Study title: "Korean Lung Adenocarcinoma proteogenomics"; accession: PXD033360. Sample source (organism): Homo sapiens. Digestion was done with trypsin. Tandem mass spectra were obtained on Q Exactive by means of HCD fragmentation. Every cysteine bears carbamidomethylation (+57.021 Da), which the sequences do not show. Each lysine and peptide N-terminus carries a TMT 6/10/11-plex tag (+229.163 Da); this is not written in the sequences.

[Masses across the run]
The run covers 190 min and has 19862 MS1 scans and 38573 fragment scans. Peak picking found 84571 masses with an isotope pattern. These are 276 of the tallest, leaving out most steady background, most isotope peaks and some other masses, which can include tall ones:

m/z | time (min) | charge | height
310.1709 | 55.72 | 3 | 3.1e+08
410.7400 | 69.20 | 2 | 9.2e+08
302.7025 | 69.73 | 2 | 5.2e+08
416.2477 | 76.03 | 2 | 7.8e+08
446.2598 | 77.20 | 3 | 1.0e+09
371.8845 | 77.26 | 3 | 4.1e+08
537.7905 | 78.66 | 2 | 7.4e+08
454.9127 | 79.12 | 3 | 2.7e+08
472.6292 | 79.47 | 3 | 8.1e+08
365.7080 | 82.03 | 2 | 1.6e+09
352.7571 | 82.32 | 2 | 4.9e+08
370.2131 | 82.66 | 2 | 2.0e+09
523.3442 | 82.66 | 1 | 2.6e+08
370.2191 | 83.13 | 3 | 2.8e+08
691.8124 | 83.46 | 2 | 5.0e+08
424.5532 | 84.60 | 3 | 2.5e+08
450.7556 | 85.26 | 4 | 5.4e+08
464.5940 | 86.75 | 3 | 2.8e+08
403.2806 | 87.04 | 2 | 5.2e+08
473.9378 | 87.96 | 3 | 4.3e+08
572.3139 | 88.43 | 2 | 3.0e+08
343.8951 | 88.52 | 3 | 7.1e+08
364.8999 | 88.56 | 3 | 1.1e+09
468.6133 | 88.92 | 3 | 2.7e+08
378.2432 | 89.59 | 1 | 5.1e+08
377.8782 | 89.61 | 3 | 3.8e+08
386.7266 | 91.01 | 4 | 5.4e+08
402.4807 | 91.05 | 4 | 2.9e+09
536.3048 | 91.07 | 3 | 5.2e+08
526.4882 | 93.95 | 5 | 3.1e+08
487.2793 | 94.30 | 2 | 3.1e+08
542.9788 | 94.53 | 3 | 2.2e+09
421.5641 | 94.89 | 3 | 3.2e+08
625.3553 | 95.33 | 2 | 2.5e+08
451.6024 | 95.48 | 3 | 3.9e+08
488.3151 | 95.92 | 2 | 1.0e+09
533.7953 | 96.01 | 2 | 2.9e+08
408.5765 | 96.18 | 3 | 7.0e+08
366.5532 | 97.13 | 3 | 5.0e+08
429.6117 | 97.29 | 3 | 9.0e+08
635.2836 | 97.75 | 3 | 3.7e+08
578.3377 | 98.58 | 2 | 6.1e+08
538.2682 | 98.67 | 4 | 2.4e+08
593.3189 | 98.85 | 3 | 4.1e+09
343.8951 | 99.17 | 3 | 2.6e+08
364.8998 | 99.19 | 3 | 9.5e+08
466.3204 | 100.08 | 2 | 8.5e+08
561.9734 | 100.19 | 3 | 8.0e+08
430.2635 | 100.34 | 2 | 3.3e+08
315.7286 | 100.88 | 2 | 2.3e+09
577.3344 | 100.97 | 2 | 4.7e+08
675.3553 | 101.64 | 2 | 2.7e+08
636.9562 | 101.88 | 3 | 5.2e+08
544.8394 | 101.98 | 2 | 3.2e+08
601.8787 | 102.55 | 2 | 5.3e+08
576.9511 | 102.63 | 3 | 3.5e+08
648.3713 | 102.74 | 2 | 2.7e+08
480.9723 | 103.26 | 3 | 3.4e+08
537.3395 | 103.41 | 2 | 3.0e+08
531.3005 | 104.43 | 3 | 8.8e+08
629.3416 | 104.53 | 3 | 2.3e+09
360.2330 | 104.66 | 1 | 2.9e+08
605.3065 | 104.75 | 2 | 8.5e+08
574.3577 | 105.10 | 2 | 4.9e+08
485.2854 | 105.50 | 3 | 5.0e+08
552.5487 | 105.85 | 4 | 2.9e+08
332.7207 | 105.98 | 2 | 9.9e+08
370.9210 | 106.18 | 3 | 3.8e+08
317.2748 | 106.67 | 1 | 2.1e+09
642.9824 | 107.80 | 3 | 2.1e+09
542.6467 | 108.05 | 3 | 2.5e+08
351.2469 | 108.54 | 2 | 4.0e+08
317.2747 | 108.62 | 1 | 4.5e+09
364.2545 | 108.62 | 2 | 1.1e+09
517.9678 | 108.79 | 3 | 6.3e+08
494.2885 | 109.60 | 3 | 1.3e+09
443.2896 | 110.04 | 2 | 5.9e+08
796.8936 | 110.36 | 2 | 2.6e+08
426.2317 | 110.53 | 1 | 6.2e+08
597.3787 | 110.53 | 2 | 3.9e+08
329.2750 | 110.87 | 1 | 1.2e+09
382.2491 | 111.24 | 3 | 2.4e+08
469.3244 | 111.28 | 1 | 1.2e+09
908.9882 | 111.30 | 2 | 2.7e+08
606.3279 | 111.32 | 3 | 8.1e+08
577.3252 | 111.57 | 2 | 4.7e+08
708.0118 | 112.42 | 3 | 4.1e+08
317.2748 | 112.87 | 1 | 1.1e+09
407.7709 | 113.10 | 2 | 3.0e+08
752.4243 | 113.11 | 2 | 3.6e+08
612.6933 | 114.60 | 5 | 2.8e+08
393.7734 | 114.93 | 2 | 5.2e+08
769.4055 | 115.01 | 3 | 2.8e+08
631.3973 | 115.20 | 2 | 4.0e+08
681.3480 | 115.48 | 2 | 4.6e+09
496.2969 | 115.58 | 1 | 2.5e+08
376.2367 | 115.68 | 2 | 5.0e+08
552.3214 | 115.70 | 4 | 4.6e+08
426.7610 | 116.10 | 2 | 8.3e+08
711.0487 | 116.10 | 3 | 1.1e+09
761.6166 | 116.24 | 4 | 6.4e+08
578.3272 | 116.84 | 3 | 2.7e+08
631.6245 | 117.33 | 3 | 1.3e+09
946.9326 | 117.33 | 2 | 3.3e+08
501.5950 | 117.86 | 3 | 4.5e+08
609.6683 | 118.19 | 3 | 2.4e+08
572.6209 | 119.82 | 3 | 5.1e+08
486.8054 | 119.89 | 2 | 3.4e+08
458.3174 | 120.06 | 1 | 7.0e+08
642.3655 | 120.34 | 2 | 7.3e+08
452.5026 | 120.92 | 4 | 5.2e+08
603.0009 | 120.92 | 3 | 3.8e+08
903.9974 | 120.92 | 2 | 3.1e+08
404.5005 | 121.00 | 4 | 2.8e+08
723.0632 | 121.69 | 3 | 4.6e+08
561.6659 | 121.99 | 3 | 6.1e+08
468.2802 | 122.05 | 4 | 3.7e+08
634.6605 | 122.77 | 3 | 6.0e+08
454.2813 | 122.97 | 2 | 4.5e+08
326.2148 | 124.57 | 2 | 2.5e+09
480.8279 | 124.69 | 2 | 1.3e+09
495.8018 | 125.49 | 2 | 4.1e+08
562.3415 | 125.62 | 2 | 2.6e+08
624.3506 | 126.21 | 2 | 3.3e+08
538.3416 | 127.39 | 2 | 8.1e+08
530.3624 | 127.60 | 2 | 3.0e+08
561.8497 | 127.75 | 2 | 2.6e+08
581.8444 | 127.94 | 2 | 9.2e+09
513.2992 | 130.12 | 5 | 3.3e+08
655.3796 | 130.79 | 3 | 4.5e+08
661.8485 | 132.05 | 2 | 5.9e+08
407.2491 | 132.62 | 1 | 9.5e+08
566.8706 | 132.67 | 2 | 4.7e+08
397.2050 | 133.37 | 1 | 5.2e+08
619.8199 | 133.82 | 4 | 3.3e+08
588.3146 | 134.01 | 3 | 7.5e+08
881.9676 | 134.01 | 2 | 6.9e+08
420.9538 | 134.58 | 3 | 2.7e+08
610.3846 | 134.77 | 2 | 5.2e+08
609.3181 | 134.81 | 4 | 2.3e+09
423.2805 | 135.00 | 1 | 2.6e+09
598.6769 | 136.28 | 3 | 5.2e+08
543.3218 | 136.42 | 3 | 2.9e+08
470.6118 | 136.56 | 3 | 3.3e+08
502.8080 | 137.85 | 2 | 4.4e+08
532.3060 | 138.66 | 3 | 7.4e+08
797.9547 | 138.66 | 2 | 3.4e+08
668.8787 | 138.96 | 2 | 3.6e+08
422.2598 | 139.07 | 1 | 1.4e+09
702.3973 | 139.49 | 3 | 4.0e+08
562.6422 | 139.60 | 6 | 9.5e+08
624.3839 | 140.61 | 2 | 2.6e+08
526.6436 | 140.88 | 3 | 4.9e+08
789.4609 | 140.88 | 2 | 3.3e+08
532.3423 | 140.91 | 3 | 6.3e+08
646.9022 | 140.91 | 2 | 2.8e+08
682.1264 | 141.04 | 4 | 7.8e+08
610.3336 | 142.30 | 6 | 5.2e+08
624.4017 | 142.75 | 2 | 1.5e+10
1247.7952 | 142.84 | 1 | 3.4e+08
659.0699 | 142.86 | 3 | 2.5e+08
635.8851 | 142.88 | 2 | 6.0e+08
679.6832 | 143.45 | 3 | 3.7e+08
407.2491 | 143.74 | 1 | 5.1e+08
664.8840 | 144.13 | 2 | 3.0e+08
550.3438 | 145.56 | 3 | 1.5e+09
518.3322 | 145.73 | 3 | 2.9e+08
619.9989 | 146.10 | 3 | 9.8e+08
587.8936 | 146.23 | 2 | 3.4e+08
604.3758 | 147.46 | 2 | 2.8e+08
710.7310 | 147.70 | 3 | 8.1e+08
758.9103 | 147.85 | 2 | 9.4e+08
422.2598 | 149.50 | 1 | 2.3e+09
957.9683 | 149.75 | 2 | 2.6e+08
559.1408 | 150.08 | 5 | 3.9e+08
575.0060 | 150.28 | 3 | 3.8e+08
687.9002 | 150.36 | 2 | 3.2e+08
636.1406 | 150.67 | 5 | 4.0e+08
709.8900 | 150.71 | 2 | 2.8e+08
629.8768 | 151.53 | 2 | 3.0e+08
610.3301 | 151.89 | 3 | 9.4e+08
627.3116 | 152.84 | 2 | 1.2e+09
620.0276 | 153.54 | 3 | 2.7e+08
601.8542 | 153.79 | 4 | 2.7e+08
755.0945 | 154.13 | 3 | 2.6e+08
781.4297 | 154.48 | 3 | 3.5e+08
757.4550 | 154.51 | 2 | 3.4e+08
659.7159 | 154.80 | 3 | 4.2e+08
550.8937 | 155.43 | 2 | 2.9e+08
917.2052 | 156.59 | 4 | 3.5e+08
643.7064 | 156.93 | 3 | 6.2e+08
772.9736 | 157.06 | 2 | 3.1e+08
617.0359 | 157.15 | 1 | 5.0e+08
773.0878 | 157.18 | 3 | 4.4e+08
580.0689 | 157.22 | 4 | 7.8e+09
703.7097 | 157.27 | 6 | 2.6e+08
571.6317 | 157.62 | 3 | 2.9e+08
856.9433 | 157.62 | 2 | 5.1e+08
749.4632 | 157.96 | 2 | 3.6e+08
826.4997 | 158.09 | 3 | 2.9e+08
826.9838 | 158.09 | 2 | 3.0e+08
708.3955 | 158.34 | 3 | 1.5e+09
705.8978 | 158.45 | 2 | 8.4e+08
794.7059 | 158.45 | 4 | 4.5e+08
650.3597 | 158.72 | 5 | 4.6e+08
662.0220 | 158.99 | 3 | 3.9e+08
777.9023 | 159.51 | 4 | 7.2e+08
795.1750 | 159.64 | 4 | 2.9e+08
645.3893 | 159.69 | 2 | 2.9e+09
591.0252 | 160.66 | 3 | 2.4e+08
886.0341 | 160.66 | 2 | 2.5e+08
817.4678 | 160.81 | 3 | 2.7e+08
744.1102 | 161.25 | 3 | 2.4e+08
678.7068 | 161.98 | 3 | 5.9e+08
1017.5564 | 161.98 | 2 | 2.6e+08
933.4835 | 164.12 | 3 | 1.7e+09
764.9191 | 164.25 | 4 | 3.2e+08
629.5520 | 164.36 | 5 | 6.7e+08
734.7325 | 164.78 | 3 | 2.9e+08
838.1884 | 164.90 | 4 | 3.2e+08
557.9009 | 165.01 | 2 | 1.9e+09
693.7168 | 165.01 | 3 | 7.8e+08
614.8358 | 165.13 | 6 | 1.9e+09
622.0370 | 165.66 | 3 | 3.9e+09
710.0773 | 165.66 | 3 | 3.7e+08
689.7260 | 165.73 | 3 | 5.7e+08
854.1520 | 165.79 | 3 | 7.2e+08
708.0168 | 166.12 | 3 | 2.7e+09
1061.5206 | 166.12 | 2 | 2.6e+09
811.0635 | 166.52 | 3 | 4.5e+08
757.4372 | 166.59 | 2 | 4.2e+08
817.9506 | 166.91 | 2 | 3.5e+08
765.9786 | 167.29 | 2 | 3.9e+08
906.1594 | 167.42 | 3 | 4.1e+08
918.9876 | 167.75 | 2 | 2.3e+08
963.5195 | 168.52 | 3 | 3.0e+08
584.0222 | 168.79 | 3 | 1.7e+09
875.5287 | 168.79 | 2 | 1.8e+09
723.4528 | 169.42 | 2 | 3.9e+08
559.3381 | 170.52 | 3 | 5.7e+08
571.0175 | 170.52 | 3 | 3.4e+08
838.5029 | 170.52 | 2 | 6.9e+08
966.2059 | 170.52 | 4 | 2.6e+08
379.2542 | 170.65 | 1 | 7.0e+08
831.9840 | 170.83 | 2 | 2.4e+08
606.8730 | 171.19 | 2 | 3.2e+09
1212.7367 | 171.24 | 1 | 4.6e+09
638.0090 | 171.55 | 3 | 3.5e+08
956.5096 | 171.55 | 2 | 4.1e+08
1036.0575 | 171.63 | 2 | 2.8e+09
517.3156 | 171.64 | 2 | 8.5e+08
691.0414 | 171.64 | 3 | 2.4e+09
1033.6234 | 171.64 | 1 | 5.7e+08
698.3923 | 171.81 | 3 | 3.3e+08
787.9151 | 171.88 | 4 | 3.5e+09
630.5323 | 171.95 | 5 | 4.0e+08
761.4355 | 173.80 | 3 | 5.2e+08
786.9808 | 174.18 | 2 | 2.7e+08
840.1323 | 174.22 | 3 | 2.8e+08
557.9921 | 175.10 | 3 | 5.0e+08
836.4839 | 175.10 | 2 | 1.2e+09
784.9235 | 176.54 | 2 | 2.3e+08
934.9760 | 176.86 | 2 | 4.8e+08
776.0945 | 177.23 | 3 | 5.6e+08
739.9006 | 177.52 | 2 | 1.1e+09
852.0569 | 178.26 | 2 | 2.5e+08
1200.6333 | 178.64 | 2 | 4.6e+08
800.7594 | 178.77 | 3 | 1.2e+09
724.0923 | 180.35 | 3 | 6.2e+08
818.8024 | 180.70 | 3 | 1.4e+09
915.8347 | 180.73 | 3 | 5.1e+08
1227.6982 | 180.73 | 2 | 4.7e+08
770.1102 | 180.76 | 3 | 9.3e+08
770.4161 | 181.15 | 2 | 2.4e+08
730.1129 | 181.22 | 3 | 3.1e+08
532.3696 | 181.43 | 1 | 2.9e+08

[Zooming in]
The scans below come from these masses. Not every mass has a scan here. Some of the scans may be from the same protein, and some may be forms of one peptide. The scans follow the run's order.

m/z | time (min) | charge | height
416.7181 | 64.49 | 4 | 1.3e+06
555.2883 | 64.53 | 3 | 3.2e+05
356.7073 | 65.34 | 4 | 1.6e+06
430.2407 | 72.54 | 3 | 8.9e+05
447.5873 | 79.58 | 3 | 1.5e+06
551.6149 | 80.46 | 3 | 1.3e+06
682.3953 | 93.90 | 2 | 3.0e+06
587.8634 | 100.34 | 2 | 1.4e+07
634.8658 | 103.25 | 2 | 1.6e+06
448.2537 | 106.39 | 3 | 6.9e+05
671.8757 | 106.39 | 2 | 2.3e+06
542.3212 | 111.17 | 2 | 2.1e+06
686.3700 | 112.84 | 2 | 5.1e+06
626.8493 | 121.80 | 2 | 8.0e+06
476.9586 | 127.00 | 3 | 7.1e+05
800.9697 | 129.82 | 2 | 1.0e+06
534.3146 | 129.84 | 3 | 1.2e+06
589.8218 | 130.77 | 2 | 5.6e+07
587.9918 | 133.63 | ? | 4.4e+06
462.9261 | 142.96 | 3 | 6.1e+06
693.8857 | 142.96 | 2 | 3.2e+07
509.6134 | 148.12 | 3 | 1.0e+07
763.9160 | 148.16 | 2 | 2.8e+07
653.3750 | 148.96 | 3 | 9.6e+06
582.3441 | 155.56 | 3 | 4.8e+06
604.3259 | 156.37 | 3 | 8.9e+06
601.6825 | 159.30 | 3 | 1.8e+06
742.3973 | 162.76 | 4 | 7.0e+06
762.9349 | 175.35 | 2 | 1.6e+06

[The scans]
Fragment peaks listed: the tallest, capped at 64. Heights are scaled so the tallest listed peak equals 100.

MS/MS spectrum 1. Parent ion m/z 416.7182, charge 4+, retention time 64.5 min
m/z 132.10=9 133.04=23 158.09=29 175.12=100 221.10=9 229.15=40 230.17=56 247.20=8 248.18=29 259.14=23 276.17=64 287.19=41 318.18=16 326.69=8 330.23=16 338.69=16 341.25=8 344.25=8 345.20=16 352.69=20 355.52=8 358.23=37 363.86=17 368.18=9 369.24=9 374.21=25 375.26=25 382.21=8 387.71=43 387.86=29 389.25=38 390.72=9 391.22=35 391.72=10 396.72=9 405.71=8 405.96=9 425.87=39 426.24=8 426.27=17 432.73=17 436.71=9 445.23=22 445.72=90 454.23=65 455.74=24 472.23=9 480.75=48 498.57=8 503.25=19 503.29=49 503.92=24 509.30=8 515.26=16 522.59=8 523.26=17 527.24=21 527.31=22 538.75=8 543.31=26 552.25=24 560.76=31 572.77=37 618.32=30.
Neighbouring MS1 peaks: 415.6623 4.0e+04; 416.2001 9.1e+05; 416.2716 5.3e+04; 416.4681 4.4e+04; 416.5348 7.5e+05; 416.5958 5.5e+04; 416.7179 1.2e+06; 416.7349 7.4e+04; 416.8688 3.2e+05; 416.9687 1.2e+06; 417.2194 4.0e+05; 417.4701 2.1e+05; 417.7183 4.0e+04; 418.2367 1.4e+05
Best hit: RGTCADRDNLTR
Reliability: near certain
Other possibilities: nothing close
Fragment ions: immonium C(cam) (133.04), y1-17 (158.09), y1 (175.12), intact tag (230.17), y2-17 (259.14), y2 (276.17), b4(2+) (352.69), y6(2+) (387.71), b8(3+) (387.86), y3 (389.25), b9(3+) (425.87), b2-17 (426.27), b6-18(2+) (436.71), y7(2+) (445.23), b6(2+) (445.72), y8-17(2+) (472.23), y8(2+) (480.75), y4 (503.29), b7-17(2+) (515.26), b3-17 (527.31), y9-17(2+) (552.25), y9(2+) (560.76), b8-17(2+) (572.77), y5 (618.32)

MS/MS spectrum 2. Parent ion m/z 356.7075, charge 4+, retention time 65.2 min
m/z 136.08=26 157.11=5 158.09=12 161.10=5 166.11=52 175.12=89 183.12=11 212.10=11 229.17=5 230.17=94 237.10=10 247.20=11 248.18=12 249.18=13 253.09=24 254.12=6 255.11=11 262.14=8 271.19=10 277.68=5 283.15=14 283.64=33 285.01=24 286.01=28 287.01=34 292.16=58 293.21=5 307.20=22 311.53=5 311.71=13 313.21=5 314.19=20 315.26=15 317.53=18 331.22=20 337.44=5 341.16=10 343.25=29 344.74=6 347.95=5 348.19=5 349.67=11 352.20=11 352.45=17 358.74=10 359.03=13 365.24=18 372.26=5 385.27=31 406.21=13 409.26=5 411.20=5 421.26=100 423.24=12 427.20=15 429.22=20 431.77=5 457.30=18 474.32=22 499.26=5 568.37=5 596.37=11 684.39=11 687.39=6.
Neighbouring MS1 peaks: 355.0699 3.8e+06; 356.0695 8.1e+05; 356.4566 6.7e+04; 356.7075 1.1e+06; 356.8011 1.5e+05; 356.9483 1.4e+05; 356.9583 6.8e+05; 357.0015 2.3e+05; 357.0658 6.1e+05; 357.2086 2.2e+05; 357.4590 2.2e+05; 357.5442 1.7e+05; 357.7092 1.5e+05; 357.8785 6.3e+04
Best hit: INRIDHDRR
Reliability: near certain
Other possibilities: nothing close
Fragment ions: y1-18 (157.11), y1-17 (158.09), y2(2+) (166.11), y1 (175.12), intact tag (230.17), internal DH (253.09), y4-18(2+) (283.15), y4-17(2+) (283.64), y4(2+) (292.16), b3(2+) (307.20), y2-18 (313.21), y2-17 (314.19), a1 (315.26), y2 (331.22), y5-17(2+) (341.16), b1 (343.25), y5(2+) (349.67), p-18(4+) (352.20), p-17(4+) (352.45), y6(2+) (406.21), b5(2+) (421.26), y3-17 (429.22), b2 (457.30), internal NRID (499.26), b3-17 (596.37)

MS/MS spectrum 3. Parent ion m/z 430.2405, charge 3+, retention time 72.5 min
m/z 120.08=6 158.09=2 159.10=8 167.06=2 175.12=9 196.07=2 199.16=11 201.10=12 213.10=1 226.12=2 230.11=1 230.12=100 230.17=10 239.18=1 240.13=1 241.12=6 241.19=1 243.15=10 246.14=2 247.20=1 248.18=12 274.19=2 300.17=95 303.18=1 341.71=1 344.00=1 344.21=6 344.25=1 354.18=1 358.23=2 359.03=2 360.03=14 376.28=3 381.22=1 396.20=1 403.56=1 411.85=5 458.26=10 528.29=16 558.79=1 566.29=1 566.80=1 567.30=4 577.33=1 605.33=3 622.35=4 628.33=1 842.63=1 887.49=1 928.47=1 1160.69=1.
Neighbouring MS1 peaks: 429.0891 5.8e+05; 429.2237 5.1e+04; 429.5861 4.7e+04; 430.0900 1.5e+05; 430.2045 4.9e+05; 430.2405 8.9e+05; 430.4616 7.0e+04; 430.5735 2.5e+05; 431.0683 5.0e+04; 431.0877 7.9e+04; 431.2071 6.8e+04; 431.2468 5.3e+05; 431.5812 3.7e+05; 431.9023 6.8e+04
Best hit: NNFRPQQR
Reliability: very likely
Other possibilities: nothing close
Fragment ions: immonium F (120.08), y1-17 (158.09), y1 (175.12), intact tag (230.17), y2 (303.18), b1 (344.21), b4(2+) (381.22), b2 (458.26), y4 (528.29), a3 (577.33), b3 (605.33), y7-17 (928.47)

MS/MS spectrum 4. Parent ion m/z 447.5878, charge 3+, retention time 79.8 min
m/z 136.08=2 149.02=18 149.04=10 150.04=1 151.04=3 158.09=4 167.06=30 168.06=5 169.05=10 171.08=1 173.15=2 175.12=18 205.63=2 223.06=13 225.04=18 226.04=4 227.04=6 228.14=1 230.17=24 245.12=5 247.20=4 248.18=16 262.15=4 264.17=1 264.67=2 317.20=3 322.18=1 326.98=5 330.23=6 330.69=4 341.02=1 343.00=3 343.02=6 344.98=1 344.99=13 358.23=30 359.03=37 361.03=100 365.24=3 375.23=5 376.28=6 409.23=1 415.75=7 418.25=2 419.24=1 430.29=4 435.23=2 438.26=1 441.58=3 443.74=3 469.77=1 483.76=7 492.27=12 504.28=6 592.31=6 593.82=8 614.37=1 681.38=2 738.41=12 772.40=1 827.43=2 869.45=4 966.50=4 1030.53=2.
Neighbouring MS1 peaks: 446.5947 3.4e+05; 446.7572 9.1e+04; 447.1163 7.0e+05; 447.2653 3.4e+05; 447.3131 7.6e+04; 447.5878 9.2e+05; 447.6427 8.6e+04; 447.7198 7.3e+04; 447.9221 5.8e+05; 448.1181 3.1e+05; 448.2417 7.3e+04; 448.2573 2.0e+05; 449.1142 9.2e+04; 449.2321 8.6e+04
Best hit: QPPERELSR
Reliability: near certain
Other possibilities: nothing close
Fragment ions: y1-17 (158.09), y1 (175.12), intact tag (230.17), y2-17 (245.12), y2 (262.15), y5-17(2+) (322.18), a1 (330.23), y5(2+) (330.69), b1 (358.23), y3 (375.23), b5(2+) (419.24), y7-17(2+) (435.23), p-18(3+) (441.58), y7(2+) (443.74), y8(2+) (492.27), y4 (504.28), b4 (681.38), y6-17 (772.40), y7-17 (869.45), y8-17 (966.50)

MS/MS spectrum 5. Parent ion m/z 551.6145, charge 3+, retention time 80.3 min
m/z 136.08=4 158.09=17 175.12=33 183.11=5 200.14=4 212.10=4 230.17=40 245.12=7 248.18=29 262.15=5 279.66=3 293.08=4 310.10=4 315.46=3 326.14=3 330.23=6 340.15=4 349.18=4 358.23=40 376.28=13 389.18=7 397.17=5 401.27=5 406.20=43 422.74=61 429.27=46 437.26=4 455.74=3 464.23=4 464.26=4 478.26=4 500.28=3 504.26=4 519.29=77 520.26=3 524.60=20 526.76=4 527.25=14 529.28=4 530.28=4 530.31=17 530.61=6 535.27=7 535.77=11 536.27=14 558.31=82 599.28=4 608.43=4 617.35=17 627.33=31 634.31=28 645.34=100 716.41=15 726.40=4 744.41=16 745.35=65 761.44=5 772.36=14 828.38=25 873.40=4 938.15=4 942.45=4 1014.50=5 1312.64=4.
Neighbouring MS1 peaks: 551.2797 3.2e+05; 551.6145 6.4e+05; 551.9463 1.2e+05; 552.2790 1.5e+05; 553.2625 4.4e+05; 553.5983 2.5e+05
Best hit: QAESVM[Oxidation]QDLGSSR
Reliability: very likely
Other possibilities: nothing close
Fragment ions: y1-17 (158.09), y1 (175.12), intact tag (230.17), y2-17 (245.12), y2 (262.15), a1 (330.23), y3 (349.18), b1 (358.23), y4-17 (389.18), a2 (401.27), y4 (406.20), b2 (429.27), y5 (519.29), p-64(3+) (530.28), a3 (530.31), p-64(3+) 13C (530.61), b3 (558.31), a4 (617.35), b4-18 (627.33), y6 (634.31), b4 (645.34), a5 (716.41), b5-18 (726.40), b5 (744.41), y7-17 (745.35)

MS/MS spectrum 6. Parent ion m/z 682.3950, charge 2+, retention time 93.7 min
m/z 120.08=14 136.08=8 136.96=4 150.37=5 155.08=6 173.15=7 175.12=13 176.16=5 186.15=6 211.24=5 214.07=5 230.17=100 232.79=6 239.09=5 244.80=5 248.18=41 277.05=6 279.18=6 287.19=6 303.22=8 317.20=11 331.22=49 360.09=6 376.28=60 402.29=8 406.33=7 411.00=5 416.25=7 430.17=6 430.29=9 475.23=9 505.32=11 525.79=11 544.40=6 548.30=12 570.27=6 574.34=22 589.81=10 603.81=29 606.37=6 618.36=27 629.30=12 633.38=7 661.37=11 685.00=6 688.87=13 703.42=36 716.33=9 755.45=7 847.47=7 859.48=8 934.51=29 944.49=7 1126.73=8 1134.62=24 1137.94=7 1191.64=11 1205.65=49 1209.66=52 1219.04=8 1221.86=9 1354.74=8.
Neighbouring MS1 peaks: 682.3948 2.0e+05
Best hit: TVSGSPTEK
Reliability: near certain
Other possibilities: nothing close
Fragment ions: intact tag (230.17), a1 (303.22), b1 (331.22), y1 (376.28), a2 (402.29), b2 (430.29), y2 (505.32), b4 (574.34), y3 (606.37), a5 (633.38), b5 (661.37), y4 (703.42), y6 (847.47), b7 (859.48), y7 (934.51)

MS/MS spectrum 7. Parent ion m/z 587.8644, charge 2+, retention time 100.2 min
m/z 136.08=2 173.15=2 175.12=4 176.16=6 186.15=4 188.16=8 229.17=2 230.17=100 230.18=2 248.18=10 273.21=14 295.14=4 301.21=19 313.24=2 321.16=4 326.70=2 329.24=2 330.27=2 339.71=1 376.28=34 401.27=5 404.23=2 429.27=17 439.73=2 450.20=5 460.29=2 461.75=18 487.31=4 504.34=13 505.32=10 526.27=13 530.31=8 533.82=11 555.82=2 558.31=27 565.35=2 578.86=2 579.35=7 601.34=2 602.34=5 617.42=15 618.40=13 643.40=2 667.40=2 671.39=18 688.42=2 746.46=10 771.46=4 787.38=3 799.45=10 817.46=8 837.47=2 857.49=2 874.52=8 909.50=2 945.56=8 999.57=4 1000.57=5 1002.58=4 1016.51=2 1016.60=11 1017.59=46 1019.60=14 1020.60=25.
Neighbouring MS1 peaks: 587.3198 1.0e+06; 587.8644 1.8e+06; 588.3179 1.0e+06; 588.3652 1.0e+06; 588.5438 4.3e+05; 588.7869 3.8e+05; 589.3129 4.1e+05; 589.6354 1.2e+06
Best hit: AQVAAEK
Reliability: toss-up
Other possibilities: nothing close
Fragment ions: intact tag (230.17), a1 (273.21), b1 (301.21), y1 (376.28), a2 (401.27), b2 (429.27), y2-18 (487.31), y2 (505.32), p-18(2+) (578.86), p-17(2+) (579.35), y5 (746.46), a6 (771.46), b6 (799.45), y6-17 (857.49), y6 (874.52)

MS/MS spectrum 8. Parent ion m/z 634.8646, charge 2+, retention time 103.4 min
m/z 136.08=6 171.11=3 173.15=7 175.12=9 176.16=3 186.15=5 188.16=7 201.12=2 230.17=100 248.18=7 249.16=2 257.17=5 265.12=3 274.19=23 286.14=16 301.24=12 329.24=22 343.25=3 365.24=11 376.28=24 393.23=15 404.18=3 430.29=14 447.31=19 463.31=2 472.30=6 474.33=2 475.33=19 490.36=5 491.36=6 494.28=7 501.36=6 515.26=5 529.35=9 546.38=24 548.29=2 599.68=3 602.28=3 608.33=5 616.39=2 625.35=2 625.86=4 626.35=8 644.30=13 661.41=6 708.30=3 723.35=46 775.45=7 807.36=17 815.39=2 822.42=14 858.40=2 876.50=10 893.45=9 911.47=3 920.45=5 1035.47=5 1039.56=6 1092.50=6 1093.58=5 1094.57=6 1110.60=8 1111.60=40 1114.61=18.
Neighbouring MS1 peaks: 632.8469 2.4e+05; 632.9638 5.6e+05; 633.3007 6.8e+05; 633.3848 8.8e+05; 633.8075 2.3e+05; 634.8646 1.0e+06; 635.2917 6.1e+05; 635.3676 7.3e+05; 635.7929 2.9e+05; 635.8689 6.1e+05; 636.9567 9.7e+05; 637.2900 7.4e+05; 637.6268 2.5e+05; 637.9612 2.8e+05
Best hit: YTNDVAK
Reliability: near certain
Other possibilities: nothing close
Fragment ions: immonium Y (136.08), intact tag (230.17), internal DVA (286.14), a1 (365.24), y1 (376.28), b1 (393.23), y2-17 (430.29), y2 (447.31), b2 (494.28), y3-17 (529.35), y3 (546.38), b3 (608.33), p-18(2+) (625.86), p-17(2+) (626.35), y4 (661.41), b4 (723.35), y5 (775.45), b5 (822.42), y6 (876.50), b6 (893.45)

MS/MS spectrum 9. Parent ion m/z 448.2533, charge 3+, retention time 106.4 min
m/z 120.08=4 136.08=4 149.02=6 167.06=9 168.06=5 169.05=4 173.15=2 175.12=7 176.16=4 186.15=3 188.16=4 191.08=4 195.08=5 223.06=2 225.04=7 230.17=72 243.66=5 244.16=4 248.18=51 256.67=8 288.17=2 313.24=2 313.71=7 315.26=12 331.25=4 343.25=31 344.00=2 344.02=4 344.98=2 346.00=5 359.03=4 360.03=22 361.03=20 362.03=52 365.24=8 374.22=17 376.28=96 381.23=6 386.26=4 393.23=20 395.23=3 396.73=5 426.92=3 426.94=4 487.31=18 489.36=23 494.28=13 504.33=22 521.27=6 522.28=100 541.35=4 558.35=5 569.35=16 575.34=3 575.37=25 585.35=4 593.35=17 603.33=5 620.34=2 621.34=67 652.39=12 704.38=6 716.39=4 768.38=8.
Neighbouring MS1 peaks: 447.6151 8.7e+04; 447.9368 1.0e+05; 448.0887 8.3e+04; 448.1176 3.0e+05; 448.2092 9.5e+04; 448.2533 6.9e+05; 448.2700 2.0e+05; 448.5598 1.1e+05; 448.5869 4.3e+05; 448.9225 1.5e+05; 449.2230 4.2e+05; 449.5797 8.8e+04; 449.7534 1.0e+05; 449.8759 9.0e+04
Best hit: YEVM[Oxidation]AQK
Reliability: near certain
Other possibilities: nothing close
Fragment ions: immonium Y (136.08), intact tag (230.17), y2-17(2+) (244.16), a1 (365.24), y1 (376.28), b1 (393.23), y2-17 (487.31), a2 (494.28), y2 (504.33), b2 (522.28), y3-17 (558.35), y3 (575.37), a3 (593.35), b3-18 (603.33), b3 (621.34), b4-64 (704.38), b4 (768.38)

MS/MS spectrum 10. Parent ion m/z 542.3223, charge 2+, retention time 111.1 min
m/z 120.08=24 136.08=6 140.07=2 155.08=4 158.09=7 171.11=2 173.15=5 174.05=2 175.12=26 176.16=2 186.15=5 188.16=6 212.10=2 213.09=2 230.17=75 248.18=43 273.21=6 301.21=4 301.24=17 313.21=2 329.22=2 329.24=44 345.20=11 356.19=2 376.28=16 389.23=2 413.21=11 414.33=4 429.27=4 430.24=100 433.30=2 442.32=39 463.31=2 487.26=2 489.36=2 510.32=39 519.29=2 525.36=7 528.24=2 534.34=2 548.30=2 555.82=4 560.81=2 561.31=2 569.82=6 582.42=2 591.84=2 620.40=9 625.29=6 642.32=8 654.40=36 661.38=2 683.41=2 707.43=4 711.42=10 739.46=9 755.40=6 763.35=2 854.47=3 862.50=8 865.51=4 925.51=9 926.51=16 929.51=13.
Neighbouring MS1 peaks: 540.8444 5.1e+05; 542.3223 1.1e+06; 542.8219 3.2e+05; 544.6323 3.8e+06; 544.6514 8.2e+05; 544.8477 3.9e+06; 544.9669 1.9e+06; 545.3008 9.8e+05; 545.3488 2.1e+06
Best hit: VIPDGPTR
Reliability: very likely
Other possibilities: nothing close
Fragment ions: internal GP (155.08), y1-17 (158.09), y1 (175.12), internal PD (213.09), intact tag (230.17), a1 (301.24), b1 (329.24), y3-17 (356.19), y4-17 (413.21), a2 (414.33), y4 (430.24), b2 (442.32), y5-17 (528.24), y6-17 (625.29), y6 (642.32), b4 (654.40), b5 (711.42), y7 (755.40)

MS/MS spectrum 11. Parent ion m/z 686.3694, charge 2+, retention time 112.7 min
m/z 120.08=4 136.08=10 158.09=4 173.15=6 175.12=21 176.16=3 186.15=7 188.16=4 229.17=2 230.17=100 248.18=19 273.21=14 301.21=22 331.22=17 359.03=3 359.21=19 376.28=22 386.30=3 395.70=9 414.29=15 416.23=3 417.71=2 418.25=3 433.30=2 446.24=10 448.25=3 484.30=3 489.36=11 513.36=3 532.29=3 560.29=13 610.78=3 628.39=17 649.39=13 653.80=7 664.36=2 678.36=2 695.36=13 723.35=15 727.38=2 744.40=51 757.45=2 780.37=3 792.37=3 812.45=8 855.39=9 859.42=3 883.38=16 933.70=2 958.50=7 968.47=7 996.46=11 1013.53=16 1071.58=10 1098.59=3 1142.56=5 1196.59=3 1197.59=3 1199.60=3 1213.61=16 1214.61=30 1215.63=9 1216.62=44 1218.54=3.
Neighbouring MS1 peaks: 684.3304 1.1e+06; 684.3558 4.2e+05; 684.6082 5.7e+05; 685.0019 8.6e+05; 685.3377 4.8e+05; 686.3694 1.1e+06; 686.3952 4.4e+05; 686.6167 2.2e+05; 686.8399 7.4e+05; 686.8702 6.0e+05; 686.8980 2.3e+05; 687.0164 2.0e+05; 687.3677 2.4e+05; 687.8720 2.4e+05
Best hit: ESNYCLK
Reliability: near certain
Other possibilities: nothing close
Fragment ions: immonium Y (136.08), intact tag (230.17), a1 (331.22), b1 (359.21), y1 (376.28), a2 (418.25), b2 (446.24), y2 (489.36), a3 (532.29), b3 (560.29), y3 (649.39), a4 (695.36), b4 (723.35), y4 (812.45), a5 (855.39), b5 (883.38), a6 (968.47), b6 (996.46), y6 (1013.53)

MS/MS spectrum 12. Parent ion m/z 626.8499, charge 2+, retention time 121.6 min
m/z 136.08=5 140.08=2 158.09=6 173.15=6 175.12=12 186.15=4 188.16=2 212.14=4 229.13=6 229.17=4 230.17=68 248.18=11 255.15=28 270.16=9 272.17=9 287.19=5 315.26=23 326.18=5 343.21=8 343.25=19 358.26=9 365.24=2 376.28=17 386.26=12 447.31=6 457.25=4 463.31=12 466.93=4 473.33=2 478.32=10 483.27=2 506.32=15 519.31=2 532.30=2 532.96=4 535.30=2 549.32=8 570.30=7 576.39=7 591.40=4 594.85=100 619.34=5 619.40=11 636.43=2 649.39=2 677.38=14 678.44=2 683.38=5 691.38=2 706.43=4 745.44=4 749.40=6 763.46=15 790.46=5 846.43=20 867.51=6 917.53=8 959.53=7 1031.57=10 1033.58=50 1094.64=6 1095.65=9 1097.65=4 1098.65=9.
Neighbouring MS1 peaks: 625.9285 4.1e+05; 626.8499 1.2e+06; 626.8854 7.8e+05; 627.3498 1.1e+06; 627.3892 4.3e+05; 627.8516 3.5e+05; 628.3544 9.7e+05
Best hit: no peptide assigned
Some peaks fit a peptide that may have been co-isolated: GVYQISK, charge 2, m/z 626.89; its peaks: y1 (376.28), b2 (386.26), y2 (463.31), b3 (549.32), y3 (576.39), b4 (677.38), b5 (790.46), y5 (867.51)

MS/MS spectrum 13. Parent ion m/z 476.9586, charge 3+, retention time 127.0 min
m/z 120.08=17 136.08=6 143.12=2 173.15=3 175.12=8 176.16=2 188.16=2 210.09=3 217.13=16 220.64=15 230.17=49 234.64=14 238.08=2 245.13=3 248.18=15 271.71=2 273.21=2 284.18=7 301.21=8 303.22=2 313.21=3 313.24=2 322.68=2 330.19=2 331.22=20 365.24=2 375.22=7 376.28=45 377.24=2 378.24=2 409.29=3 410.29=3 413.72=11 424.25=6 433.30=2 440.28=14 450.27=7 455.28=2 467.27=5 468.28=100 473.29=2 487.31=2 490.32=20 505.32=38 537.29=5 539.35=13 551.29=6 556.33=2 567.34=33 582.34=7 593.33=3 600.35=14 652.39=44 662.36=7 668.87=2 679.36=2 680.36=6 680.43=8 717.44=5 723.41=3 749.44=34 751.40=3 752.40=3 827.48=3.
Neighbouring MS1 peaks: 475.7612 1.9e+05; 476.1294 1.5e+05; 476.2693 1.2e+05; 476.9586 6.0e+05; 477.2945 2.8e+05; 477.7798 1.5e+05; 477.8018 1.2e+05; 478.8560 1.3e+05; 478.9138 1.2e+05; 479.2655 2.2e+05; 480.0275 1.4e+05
Best hit: THVLPFEK
Reliability: near certain
Other possibilities: nothing close
Fragment ions: immonium F (120.08), internal PF-28 (217.13), intact tag (230.17), b2(2+) (234.64), internal PF (245.13), b3(2+) (284.18), a1 (303.22), b1 (331.22), y4(2+) (375.22), y1 (376.28), a2 (440.28), b2-18 (450.27), b2 (468.28), y2-18 (487.31), y2 (505.32), a3 (539.35), b3 (567.34), y3 (652.39), b4 (680.43), y4 (749.44)

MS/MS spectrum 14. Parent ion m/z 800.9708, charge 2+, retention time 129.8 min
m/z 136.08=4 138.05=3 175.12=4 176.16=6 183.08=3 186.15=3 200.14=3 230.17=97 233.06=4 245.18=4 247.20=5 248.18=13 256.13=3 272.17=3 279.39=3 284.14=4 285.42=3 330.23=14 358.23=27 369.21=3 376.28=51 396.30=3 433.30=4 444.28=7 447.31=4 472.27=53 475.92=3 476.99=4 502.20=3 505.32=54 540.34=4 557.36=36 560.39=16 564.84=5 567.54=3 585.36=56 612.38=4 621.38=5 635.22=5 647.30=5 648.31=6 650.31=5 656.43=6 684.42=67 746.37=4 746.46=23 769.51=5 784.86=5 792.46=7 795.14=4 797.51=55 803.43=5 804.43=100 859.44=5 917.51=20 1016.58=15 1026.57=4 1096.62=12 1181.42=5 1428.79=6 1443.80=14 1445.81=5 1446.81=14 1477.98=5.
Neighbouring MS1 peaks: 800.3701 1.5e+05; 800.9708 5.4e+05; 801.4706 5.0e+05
Best hit: QNIVLPSDEK
Reliability: near certain
Other possibilities: nothing close
Fragment ions: intact tag (230.17), a1 (330.23), b1 (358.23), y1 (376.28), a2 (444.28), b2 (472.27), y2 (505.32), a3 (557.36), b3 (585.36), a4 (656.43), b4 (684.42), a5 (769.51), p-17(2+) (792.46), b5 (797.51), y5 (804.43), y6 (917.51), y7 (1016.58), b8 (1096.62)

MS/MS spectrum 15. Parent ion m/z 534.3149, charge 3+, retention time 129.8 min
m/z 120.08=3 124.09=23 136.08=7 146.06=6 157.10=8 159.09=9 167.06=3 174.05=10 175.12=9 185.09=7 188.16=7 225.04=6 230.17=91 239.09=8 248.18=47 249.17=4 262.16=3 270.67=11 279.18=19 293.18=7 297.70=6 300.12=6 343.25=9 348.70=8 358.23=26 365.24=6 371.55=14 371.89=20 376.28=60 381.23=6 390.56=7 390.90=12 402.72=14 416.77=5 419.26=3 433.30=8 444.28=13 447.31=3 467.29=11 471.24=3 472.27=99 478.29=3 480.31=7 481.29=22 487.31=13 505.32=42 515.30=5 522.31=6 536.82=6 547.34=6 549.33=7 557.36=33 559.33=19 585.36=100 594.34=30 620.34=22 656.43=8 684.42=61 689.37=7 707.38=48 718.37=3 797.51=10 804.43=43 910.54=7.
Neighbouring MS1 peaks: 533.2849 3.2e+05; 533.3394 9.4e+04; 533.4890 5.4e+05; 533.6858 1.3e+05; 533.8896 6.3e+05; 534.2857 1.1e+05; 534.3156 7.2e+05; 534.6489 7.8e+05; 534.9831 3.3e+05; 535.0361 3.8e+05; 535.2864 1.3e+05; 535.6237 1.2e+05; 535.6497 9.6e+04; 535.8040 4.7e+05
The same neutral mass as scan 14, in a different charge state and at about the same time. Shared peaks include that scan's b1, b2, b3, b4, b5, y1, y2 and y5.
Best hit: QNIVLPSDEK
Reliability: near certain
Other possibilities: nothing close
Fragment ions: internal PS-28 (157.10), internal PS (185.09), intact tag (230.17), internal PSD (300.12), b1 (358.23), y1 (376.28), y5(2+) (402.72), a2 (444.28), b2 (472.27), y2-18 (487.31), y2 (505.32), a3 (557.36), b3 (585.36), y3 (620.34), a4 (656.43), b4 (684.42), y4-18 (689.37), y4 (707.38), b5 (797.51), y5 (804.43)

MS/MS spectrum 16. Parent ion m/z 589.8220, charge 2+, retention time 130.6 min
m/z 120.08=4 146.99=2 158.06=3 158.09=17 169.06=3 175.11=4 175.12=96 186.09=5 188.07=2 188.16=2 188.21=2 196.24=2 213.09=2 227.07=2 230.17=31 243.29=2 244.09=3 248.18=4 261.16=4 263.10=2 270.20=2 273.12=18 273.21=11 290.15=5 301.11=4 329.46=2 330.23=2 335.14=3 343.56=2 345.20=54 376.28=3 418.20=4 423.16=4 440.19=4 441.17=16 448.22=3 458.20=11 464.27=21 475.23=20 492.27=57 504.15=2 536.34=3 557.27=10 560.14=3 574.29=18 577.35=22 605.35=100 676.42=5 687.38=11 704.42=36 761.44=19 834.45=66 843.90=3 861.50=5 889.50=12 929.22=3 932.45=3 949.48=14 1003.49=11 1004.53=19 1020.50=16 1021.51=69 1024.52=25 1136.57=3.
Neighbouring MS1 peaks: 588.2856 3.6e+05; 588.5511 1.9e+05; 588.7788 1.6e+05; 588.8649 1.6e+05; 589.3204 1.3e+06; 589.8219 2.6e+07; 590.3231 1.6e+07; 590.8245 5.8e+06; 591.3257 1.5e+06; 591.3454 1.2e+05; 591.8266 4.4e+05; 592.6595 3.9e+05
Best hit: DFLVGQDR
Reliability: near certain
Other possibilities: nothing close
Fragment ions: immonium F (120.08), y1-17 (158.09), y1 (175.12), internal GQ (186.09), intact tag (230.17), internal QD (244.09), internal FL (261.16), y2-17 (273.12), y2 (290.15), internal GQD (301.11), b1 (345.20), y3 (418.20), y4-17 (458.20), a2 (464.27), y4 (475.23), b2 (492.27), y5-17 (557.27), y5 (574.29), a3 (577.35), b3 (605.35), a4 (676.42), y6 (687.38), b4 (704.42), b5 (761.44), y7 (834.45), a6 (861.50), b6 (889.50), b7 (1004.53)

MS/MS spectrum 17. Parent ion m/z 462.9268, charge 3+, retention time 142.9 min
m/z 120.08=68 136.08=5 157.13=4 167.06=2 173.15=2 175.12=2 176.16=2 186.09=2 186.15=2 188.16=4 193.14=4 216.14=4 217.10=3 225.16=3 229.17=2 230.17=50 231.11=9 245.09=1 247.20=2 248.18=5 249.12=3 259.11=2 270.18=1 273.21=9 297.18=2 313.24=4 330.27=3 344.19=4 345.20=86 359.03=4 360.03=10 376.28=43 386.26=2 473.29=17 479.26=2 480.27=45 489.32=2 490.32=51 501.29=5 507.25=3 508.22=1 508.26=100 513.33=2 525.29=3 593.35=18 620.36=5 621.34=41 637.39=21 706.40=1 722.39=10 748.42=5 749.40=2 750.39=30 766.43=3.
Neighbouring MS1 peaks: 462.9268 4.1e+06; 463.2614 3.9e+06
Best hit: DYIEFNK
Reliability: near certain
Other possibilities: nothing close
Fragment ions: immonium F (120.08), immonium Y (136.08), intact tag (230.17), b1 (345.20), y1 (376.28), y2-17 (473.29), a2 (480.27), y2 (490.32), b2 (508.26), a3 (593.35), y3-17 (620.36), b3 (621.34), y3 (637.39), a4 (722.39), y4-18 (748.42), y4-17 (749.40), b4 (750.39), y4 (766.43)

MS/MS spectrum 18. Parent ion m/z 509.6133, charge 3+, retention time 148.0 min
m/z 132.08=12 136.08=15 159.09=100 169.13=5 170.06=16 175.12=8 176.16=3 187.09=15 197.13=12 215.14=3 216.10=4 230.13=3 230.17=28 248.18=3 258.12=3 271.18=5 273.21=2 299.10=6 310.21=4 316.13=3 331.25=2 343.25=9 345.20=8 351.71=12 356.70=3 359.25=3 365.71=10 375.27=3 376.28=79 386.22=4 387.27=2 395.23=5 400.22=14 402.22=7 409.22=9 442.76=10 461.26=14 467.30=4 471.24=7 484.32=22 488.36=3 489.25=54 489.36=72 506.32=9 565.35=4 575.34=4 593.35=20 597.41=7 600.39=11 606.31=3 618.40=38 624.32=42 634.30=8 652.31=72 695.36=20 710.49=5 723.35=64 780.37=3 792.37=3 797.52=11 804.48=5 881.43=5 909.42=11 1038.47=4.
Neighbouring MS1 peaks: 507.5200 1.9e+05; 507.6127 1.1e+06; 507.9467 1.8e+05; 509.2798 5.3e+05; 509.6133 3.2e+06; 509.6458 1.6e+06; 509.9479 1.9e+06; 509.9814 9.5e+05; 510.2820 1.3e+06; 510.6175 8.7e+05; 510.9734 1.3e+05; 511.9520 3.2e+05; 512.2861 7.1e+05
Best hit: DGSYAWEIK
Reliability: near certain
Other possibilities: nothing close
Fragment ions: immonium Y (136.08), immonium W (159.09), internal AW-28 (230.13), intact tag (230.17), internal AW (258.12), internal WE (316.13), b1 (345.20), y1-17 (359.25), y1 (376.28), b2 (402.22), a3 (461.26), b3-18 (471.24), b3 (489.25), y2 (489.36), y3-18 (600.39), y3 (618.40), a4 (624.32), b4-18 (634.30), b4 (652.31), a5 (695.36), b5 (723.35), y4 (804.48), a6 (881.43), b6 (909.42), b7 (1038.47)

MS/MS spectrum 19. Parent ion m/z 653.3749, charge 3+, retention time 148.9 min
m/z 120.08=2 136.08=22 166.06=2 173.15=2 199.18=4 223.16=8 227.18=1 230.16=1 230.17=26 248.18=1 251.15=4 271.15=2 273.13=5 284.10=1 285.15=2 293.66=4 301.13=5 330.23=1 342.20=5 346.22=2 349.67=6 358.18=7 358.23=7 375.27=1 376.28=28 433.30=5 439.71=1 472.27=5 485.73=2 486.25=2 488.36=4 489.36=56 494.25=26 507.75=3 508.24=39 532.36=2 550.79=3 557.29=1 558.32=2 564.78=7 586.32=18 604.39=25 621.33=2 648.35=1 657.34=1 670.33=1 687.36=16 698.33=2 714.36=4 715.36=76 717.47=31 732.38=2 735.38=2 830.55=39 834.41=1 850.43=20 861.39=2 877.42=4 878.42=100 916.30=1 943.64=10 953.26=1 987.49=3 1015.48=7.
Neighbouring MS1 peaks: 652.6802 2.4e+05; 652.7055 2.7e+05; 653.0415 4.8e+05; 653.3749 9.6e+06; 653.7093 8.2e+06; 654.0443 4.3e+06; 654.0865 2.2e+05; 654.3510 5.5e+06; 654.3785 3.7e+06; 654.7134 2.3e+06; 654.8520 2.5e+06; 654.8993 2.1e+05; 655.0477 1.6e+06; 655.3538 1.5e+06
Best hit: QNNEYHILLDIK
Reliability: near certain
Other possibilities: nothing close
Fragment ions: immonium Y (136.08), internal IL-28 (199.18), internal HI-28 (223.16), internal IL (227.18), intact tag (230.17), internal HI (251.15), internal YH-28 (273.13), internal YH (301.13), a1 (330.23), internal LLD (342.20), b1 (358.23), y1 (376.28), b2 (472.27), y2 (489.36), b6(2+) (508.24), a3 (558.32), b7(2+) (564.78), b3 (586.32), y3 (604.39), b8(2+) (621.33), a4 (687.36), b4-17 (698.33), b4 (715.36), y4 (717.47), b10(2+) (735.38), y5 (830.55), a5 (850.43), b5-17 (861.39), b5 (878.42), y6 (943.64), a6 (987.49), b6 (1015.48)

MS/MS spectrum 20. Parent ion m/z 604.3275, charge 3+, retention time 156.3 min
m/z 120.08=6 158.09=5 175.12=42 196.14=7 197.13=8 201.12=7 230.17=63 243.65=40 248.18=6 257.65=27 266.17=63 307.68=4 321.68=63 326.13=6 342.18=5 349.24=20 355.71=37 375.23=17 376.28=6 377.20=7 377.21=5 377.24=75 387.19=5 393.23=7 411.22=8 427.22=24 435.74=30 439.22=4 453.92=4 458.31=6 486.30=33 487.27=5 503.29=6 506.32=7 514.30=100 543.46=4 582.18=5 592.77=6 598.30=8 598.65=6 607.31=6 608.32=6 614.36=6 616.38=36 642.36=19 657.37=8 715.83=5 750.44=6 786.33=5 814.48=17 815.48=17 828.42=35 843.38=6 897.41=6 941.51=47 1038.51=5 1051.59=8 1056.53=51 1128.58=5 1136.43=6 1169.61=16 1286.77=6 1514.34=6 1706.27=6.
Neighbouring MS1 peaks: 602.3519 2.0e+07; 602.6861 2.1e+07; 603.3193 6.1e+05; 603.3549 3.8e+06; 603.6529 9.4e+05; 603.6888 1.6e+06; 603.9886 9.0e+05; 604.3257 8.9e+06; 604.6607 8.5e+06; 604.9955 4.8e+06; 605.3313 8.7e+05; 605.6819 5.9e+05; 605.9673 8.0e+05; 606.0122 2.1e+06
Best hit: FHQLDID[Dehydrated]DLQSIR
Reliability: toss-up
Other possibilities: FHQLDIDD[Dehydrated]LQSIR - toss-up
Fragment ions, assuming the first: immonium F (120.08), y1-17 (158.09), y1 (175.12), internal SI (201.12), intact tag (230.17), b2(2+) (257.65), b3(2+) (321.68), internal DID[Dehydrated] (326.13), a1 (349.24), y3 (375.23), b1 (377.24), b5-17(2+) (427.22), b5(2+) (435.74), internal LDID[Dehydrated] (439.22), a2 (486.30), y4 (503.29), b2 (514.30), b8(2+) (598.30), p-17(3+) (598.65), a3 (614.36), y5 (616.38), b3 (642.36), y7 (828.42), y8 (941.51), y9 (1056.53), y10 (1169.61)

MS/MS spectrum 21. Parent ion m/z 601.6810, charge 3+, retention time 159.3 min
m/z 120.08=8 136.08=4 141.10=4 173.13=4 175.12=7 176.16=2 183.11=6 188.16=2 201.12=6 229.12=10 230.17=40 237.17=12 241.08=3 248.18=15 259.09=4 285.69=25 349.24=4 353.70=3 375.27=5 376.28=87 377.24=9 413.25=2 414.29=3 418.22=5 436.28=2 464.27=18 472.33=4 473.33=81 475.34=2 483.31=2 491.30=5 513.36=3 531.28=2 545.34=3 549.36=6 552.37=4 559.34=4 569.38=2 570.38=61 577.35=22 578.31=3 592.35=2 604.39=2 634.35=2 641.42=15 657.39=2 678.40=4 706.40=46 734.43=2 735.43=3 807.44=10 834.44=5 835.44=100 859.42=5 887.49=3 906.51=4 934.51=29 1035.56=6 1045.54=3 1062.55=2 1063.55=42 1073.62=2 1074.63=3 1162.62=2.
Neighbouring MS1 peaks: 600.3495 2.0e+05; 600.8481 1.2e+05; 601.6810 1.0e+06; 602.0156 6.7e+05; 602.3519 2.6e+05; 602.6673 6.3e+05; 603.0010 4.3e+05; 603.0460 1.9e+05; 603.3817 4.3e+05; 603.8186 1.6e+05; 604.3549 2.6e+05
Best hit: FSIEEVEVAPPK
Reliability: near certain
Other possibilities: nothing close
Fragment ions: immonium F (120.08), internal SI-28 (173.13), internal SI-18 (183.11), internal SI (201.12), internal EV (229.12), intact tag (230.17), y2(2+) (237.17), internal EE-18 (241.08), internal EE (259.09), y3(2+) (285.69), a1 (349.24), y1 (376.28), b1 (377.24), a2 (436.28), b2 (464.27), y2 (473.33), a3 (549.36), y3-18 (552.37), b3-18 (559.34), y3 (570.38), b3 (577.35), y4 (641.42), a4 (678.40), b4 (706.40), a5 (807.44), b5 (835.44), a6 (906.51), b6 (934.51), a7 (1035.56), b7-18 (1045.54), b7 (1063.55), b8 (1162.62)

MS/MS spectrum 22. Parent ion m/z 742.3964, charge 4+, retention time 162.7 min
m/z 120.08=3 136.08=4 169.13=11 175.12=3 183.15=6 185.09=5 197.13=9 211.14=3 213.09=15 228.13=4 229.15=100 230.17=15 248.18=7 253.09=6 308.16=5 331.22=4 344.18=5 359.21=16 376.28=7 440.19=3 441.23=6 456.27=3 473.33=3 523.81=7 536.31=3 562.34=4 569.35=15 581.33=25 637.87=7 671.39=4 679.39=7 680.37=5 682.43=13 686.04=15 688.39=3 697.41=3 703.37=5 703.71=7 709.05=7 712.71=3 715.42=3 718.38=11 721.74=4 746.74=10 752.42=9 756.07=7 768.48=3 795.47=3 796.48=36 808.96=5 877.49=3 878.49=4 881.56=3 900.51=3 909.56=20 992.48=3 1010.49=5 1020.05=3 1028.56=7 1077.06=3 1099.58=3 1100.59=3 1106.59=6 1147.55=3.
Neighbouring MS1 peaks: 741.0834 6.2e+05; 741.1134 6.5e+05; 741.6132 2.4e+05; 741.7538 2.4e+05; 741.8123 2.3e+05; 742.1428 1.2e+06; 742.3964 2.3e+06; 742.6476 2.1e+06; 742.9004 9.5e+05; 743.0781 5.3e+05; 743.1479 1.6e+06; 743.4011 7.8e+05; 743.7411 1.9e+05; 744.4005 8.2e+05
Best hit: EPILNIHDLTQIHSDM[Oxidation]NLPVPDPI
Reliability: likely
Other possibilities: EPILNIHDLTQIHSDMNLP[Oxidation]VPDPI - long shot
Fragment ions, assuming the first: internal PV-28 (169.13), internal PD-28 (185.09), internal PV (197.13), y2-18 (211.14), internal PD (213.09), internal LN (228.13), y2 (229.15), intact tag (230.17), internal HD (253.09), a1 (331.22), y3 (344.18), b1 (359.21), y4 (441.23), b2 (456.27), b7(2+) (523.81), b3 (569.35), b8(2+) (581.33), b9(2+) (637.87), b10-18(2+) (679.39), b4 (682.43), b10(2+) (688.39), b11(2+) (752.42), a5 (768.48), b5 (796.48), b12(2+) (808.96), b13(2+) (877.49), a6 (881.56), b6 (909.56)

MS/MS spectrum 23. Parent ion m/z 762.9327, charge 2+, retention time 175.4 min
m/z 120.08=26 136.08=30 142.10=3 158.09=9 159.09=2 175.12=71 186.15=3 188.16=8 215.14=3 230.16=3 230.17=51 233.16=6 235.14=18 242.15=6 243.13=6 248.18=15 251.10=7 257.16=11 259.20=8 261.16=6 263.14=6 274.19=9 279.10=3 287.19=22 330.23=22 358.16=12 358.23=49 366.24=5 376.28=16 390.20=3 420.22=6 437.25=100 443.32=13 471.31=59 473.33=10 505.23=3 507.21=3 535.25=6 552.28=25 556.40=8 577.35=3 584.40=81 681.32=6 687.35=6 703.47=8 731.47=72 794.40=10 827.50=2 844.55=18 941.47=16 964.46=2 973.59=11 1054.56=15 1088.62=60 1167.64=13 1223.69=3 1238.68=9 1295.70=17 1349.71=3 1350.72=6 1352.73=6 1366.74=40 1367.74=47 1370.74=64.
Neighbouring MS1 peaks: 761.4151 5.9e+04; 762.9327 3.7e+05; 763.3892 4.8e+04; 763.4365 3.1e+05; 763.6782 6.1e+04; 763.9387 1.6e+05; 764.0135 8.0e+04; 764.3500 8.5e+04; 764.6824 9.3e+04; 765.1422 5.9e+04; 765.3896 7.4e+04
Best hit: GALLFLEDYVR
Reliability: near certain
Other possibilities: nothing close
Fragment ions: immonium F (120.08), immonium Y (136.08), y1-17 (158.09), y1 (175.12), internal LE-28 (215.14), intact tag (230.17), internal LF-28 (233.16), internal YV-28 (235.14), internal LE (243.13), internal DY-28 (251.10), y2-17 (257.16), a1 (259.20), internal LF (261.16), internal YV (263.14), y2 (274.19), internal DY (279.10), b1 (287.19), a2 (330.23), internal LED (358.16), b2 (358.23), internal FLE (390.20), y3-17 (420.22), y3 (437.25), a3 (443.32), b3 (471.31), internal FLED (505.23), internal EDYV (507.21), y4-17 (535.25), y4 (552.28), a4 (556.40), b4 (584.40), y5 (681.32), a5 (703.47), b5 (731.47), y6 (794.40), b6 (844.55), y7 (941.47), b7 (973.59), y8 (1054.56), b8 (1088.62), y9 (1167.64), y10 (1238.68)

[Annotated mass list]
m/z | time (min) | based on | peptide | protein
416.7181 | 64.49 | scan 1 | RGTCADRDNLTR | CASP6
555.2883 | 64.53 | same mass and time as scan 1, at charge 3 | RGTCADRDNLTR | CASP6
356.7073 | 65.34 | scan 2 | INRIDHDRR | SLC12A2
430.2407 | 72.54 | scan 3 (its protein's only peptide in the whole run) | NNFRPQQR | PTPRG (rests on one peptide)
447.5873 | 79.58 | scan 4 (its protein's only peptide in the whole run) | QPPERELSR | MRPS18B (rests on one peptide)
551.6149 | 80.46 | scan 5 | QAESVM[Oxidation]QDLGSSR | TRIP12
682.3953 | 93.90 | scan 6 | TVSGSPTEK | MESD
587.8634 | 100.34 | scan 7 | AQVAAEK (uncertain) | -
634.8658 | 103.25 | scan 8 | YTNDVAK | ELAPOR1
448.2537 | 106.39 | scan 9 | YEVM[Oxidation]AQK | KRT20 (or a close relative)
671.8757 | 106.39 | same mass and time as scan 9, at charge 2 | YEVM[Oxidation]AQK | KRT20 (or a close relative)
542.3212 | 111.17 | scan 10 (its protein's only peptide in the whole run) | VIPDGPTR | VPS13D (rests on one peptide)
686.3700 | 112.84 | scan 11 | ESNYCLK | ADH1A (or a close relative)
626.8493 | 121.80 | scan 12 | unknown | -
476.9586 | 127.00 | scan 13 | THVLPFEK | ADH1A (or a close relative)
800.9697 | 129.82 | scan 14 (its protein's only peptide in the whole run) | QNIVLPSDEK | OTUD4 (rests on one peptide)
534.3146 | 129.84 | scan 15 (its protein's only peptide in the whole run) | QNIVLPSDEK | OTUD4 (rests on one peptide)
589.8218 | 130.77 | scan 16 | DFLVGQDR | MESD
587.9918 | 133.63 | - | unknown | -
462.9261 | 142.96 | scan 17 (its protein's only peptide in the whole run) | DYIEFNK | AZGP1 (rests on one peptide)
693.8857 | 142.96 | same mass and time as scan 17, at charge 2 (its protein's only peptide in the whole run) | DYIEFNK | AZGP1 (rests on one peptide)
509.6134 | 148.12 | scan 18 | DGSYAWEIK | MESD
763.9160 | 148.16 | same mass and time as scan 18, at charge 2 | DGSYAWEIK | MESD
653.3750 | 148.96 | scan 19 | QNNEYHILLDIK | KRT20 (or a close relative)
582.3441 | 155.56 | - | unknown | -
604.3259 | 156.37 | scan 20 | FHQLDID[Dehydrated]DLQSIR (site uncertain) | CBR1 (or a close relative)
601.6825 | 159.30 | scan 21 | FSIEEVEVAPPK | ADH1A (or a close relative)
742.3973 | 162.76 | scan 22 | EPILNIHDLTQIHSDM[Oxidation]NLPVPDPI (site uncertain) | PSME3
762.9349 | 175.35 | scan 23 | GALLFLEDYVR | WASHC5

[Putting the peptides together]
- Scans 6, 16 and 18: 3 peptides of LRP chaperone MESD (MESD, Q14696). These scans cover residues 119-127 and 163-179 of its 234 residues.
- Scans 9 and 19: 2 peptides of Keratin, type I cytoskeletal 20 (KRT20, P35900). These scans cover residues 246-252 and 349-360 of its 424 residues.
- Scans 11, 13 and 21: 3 peptides of Alcohol dehydrogenase 1A (ADH1A, P07327). These scans cover residues 22-33, 108-114 and 348-355 of its 375 residues. Each could also come from a close relative.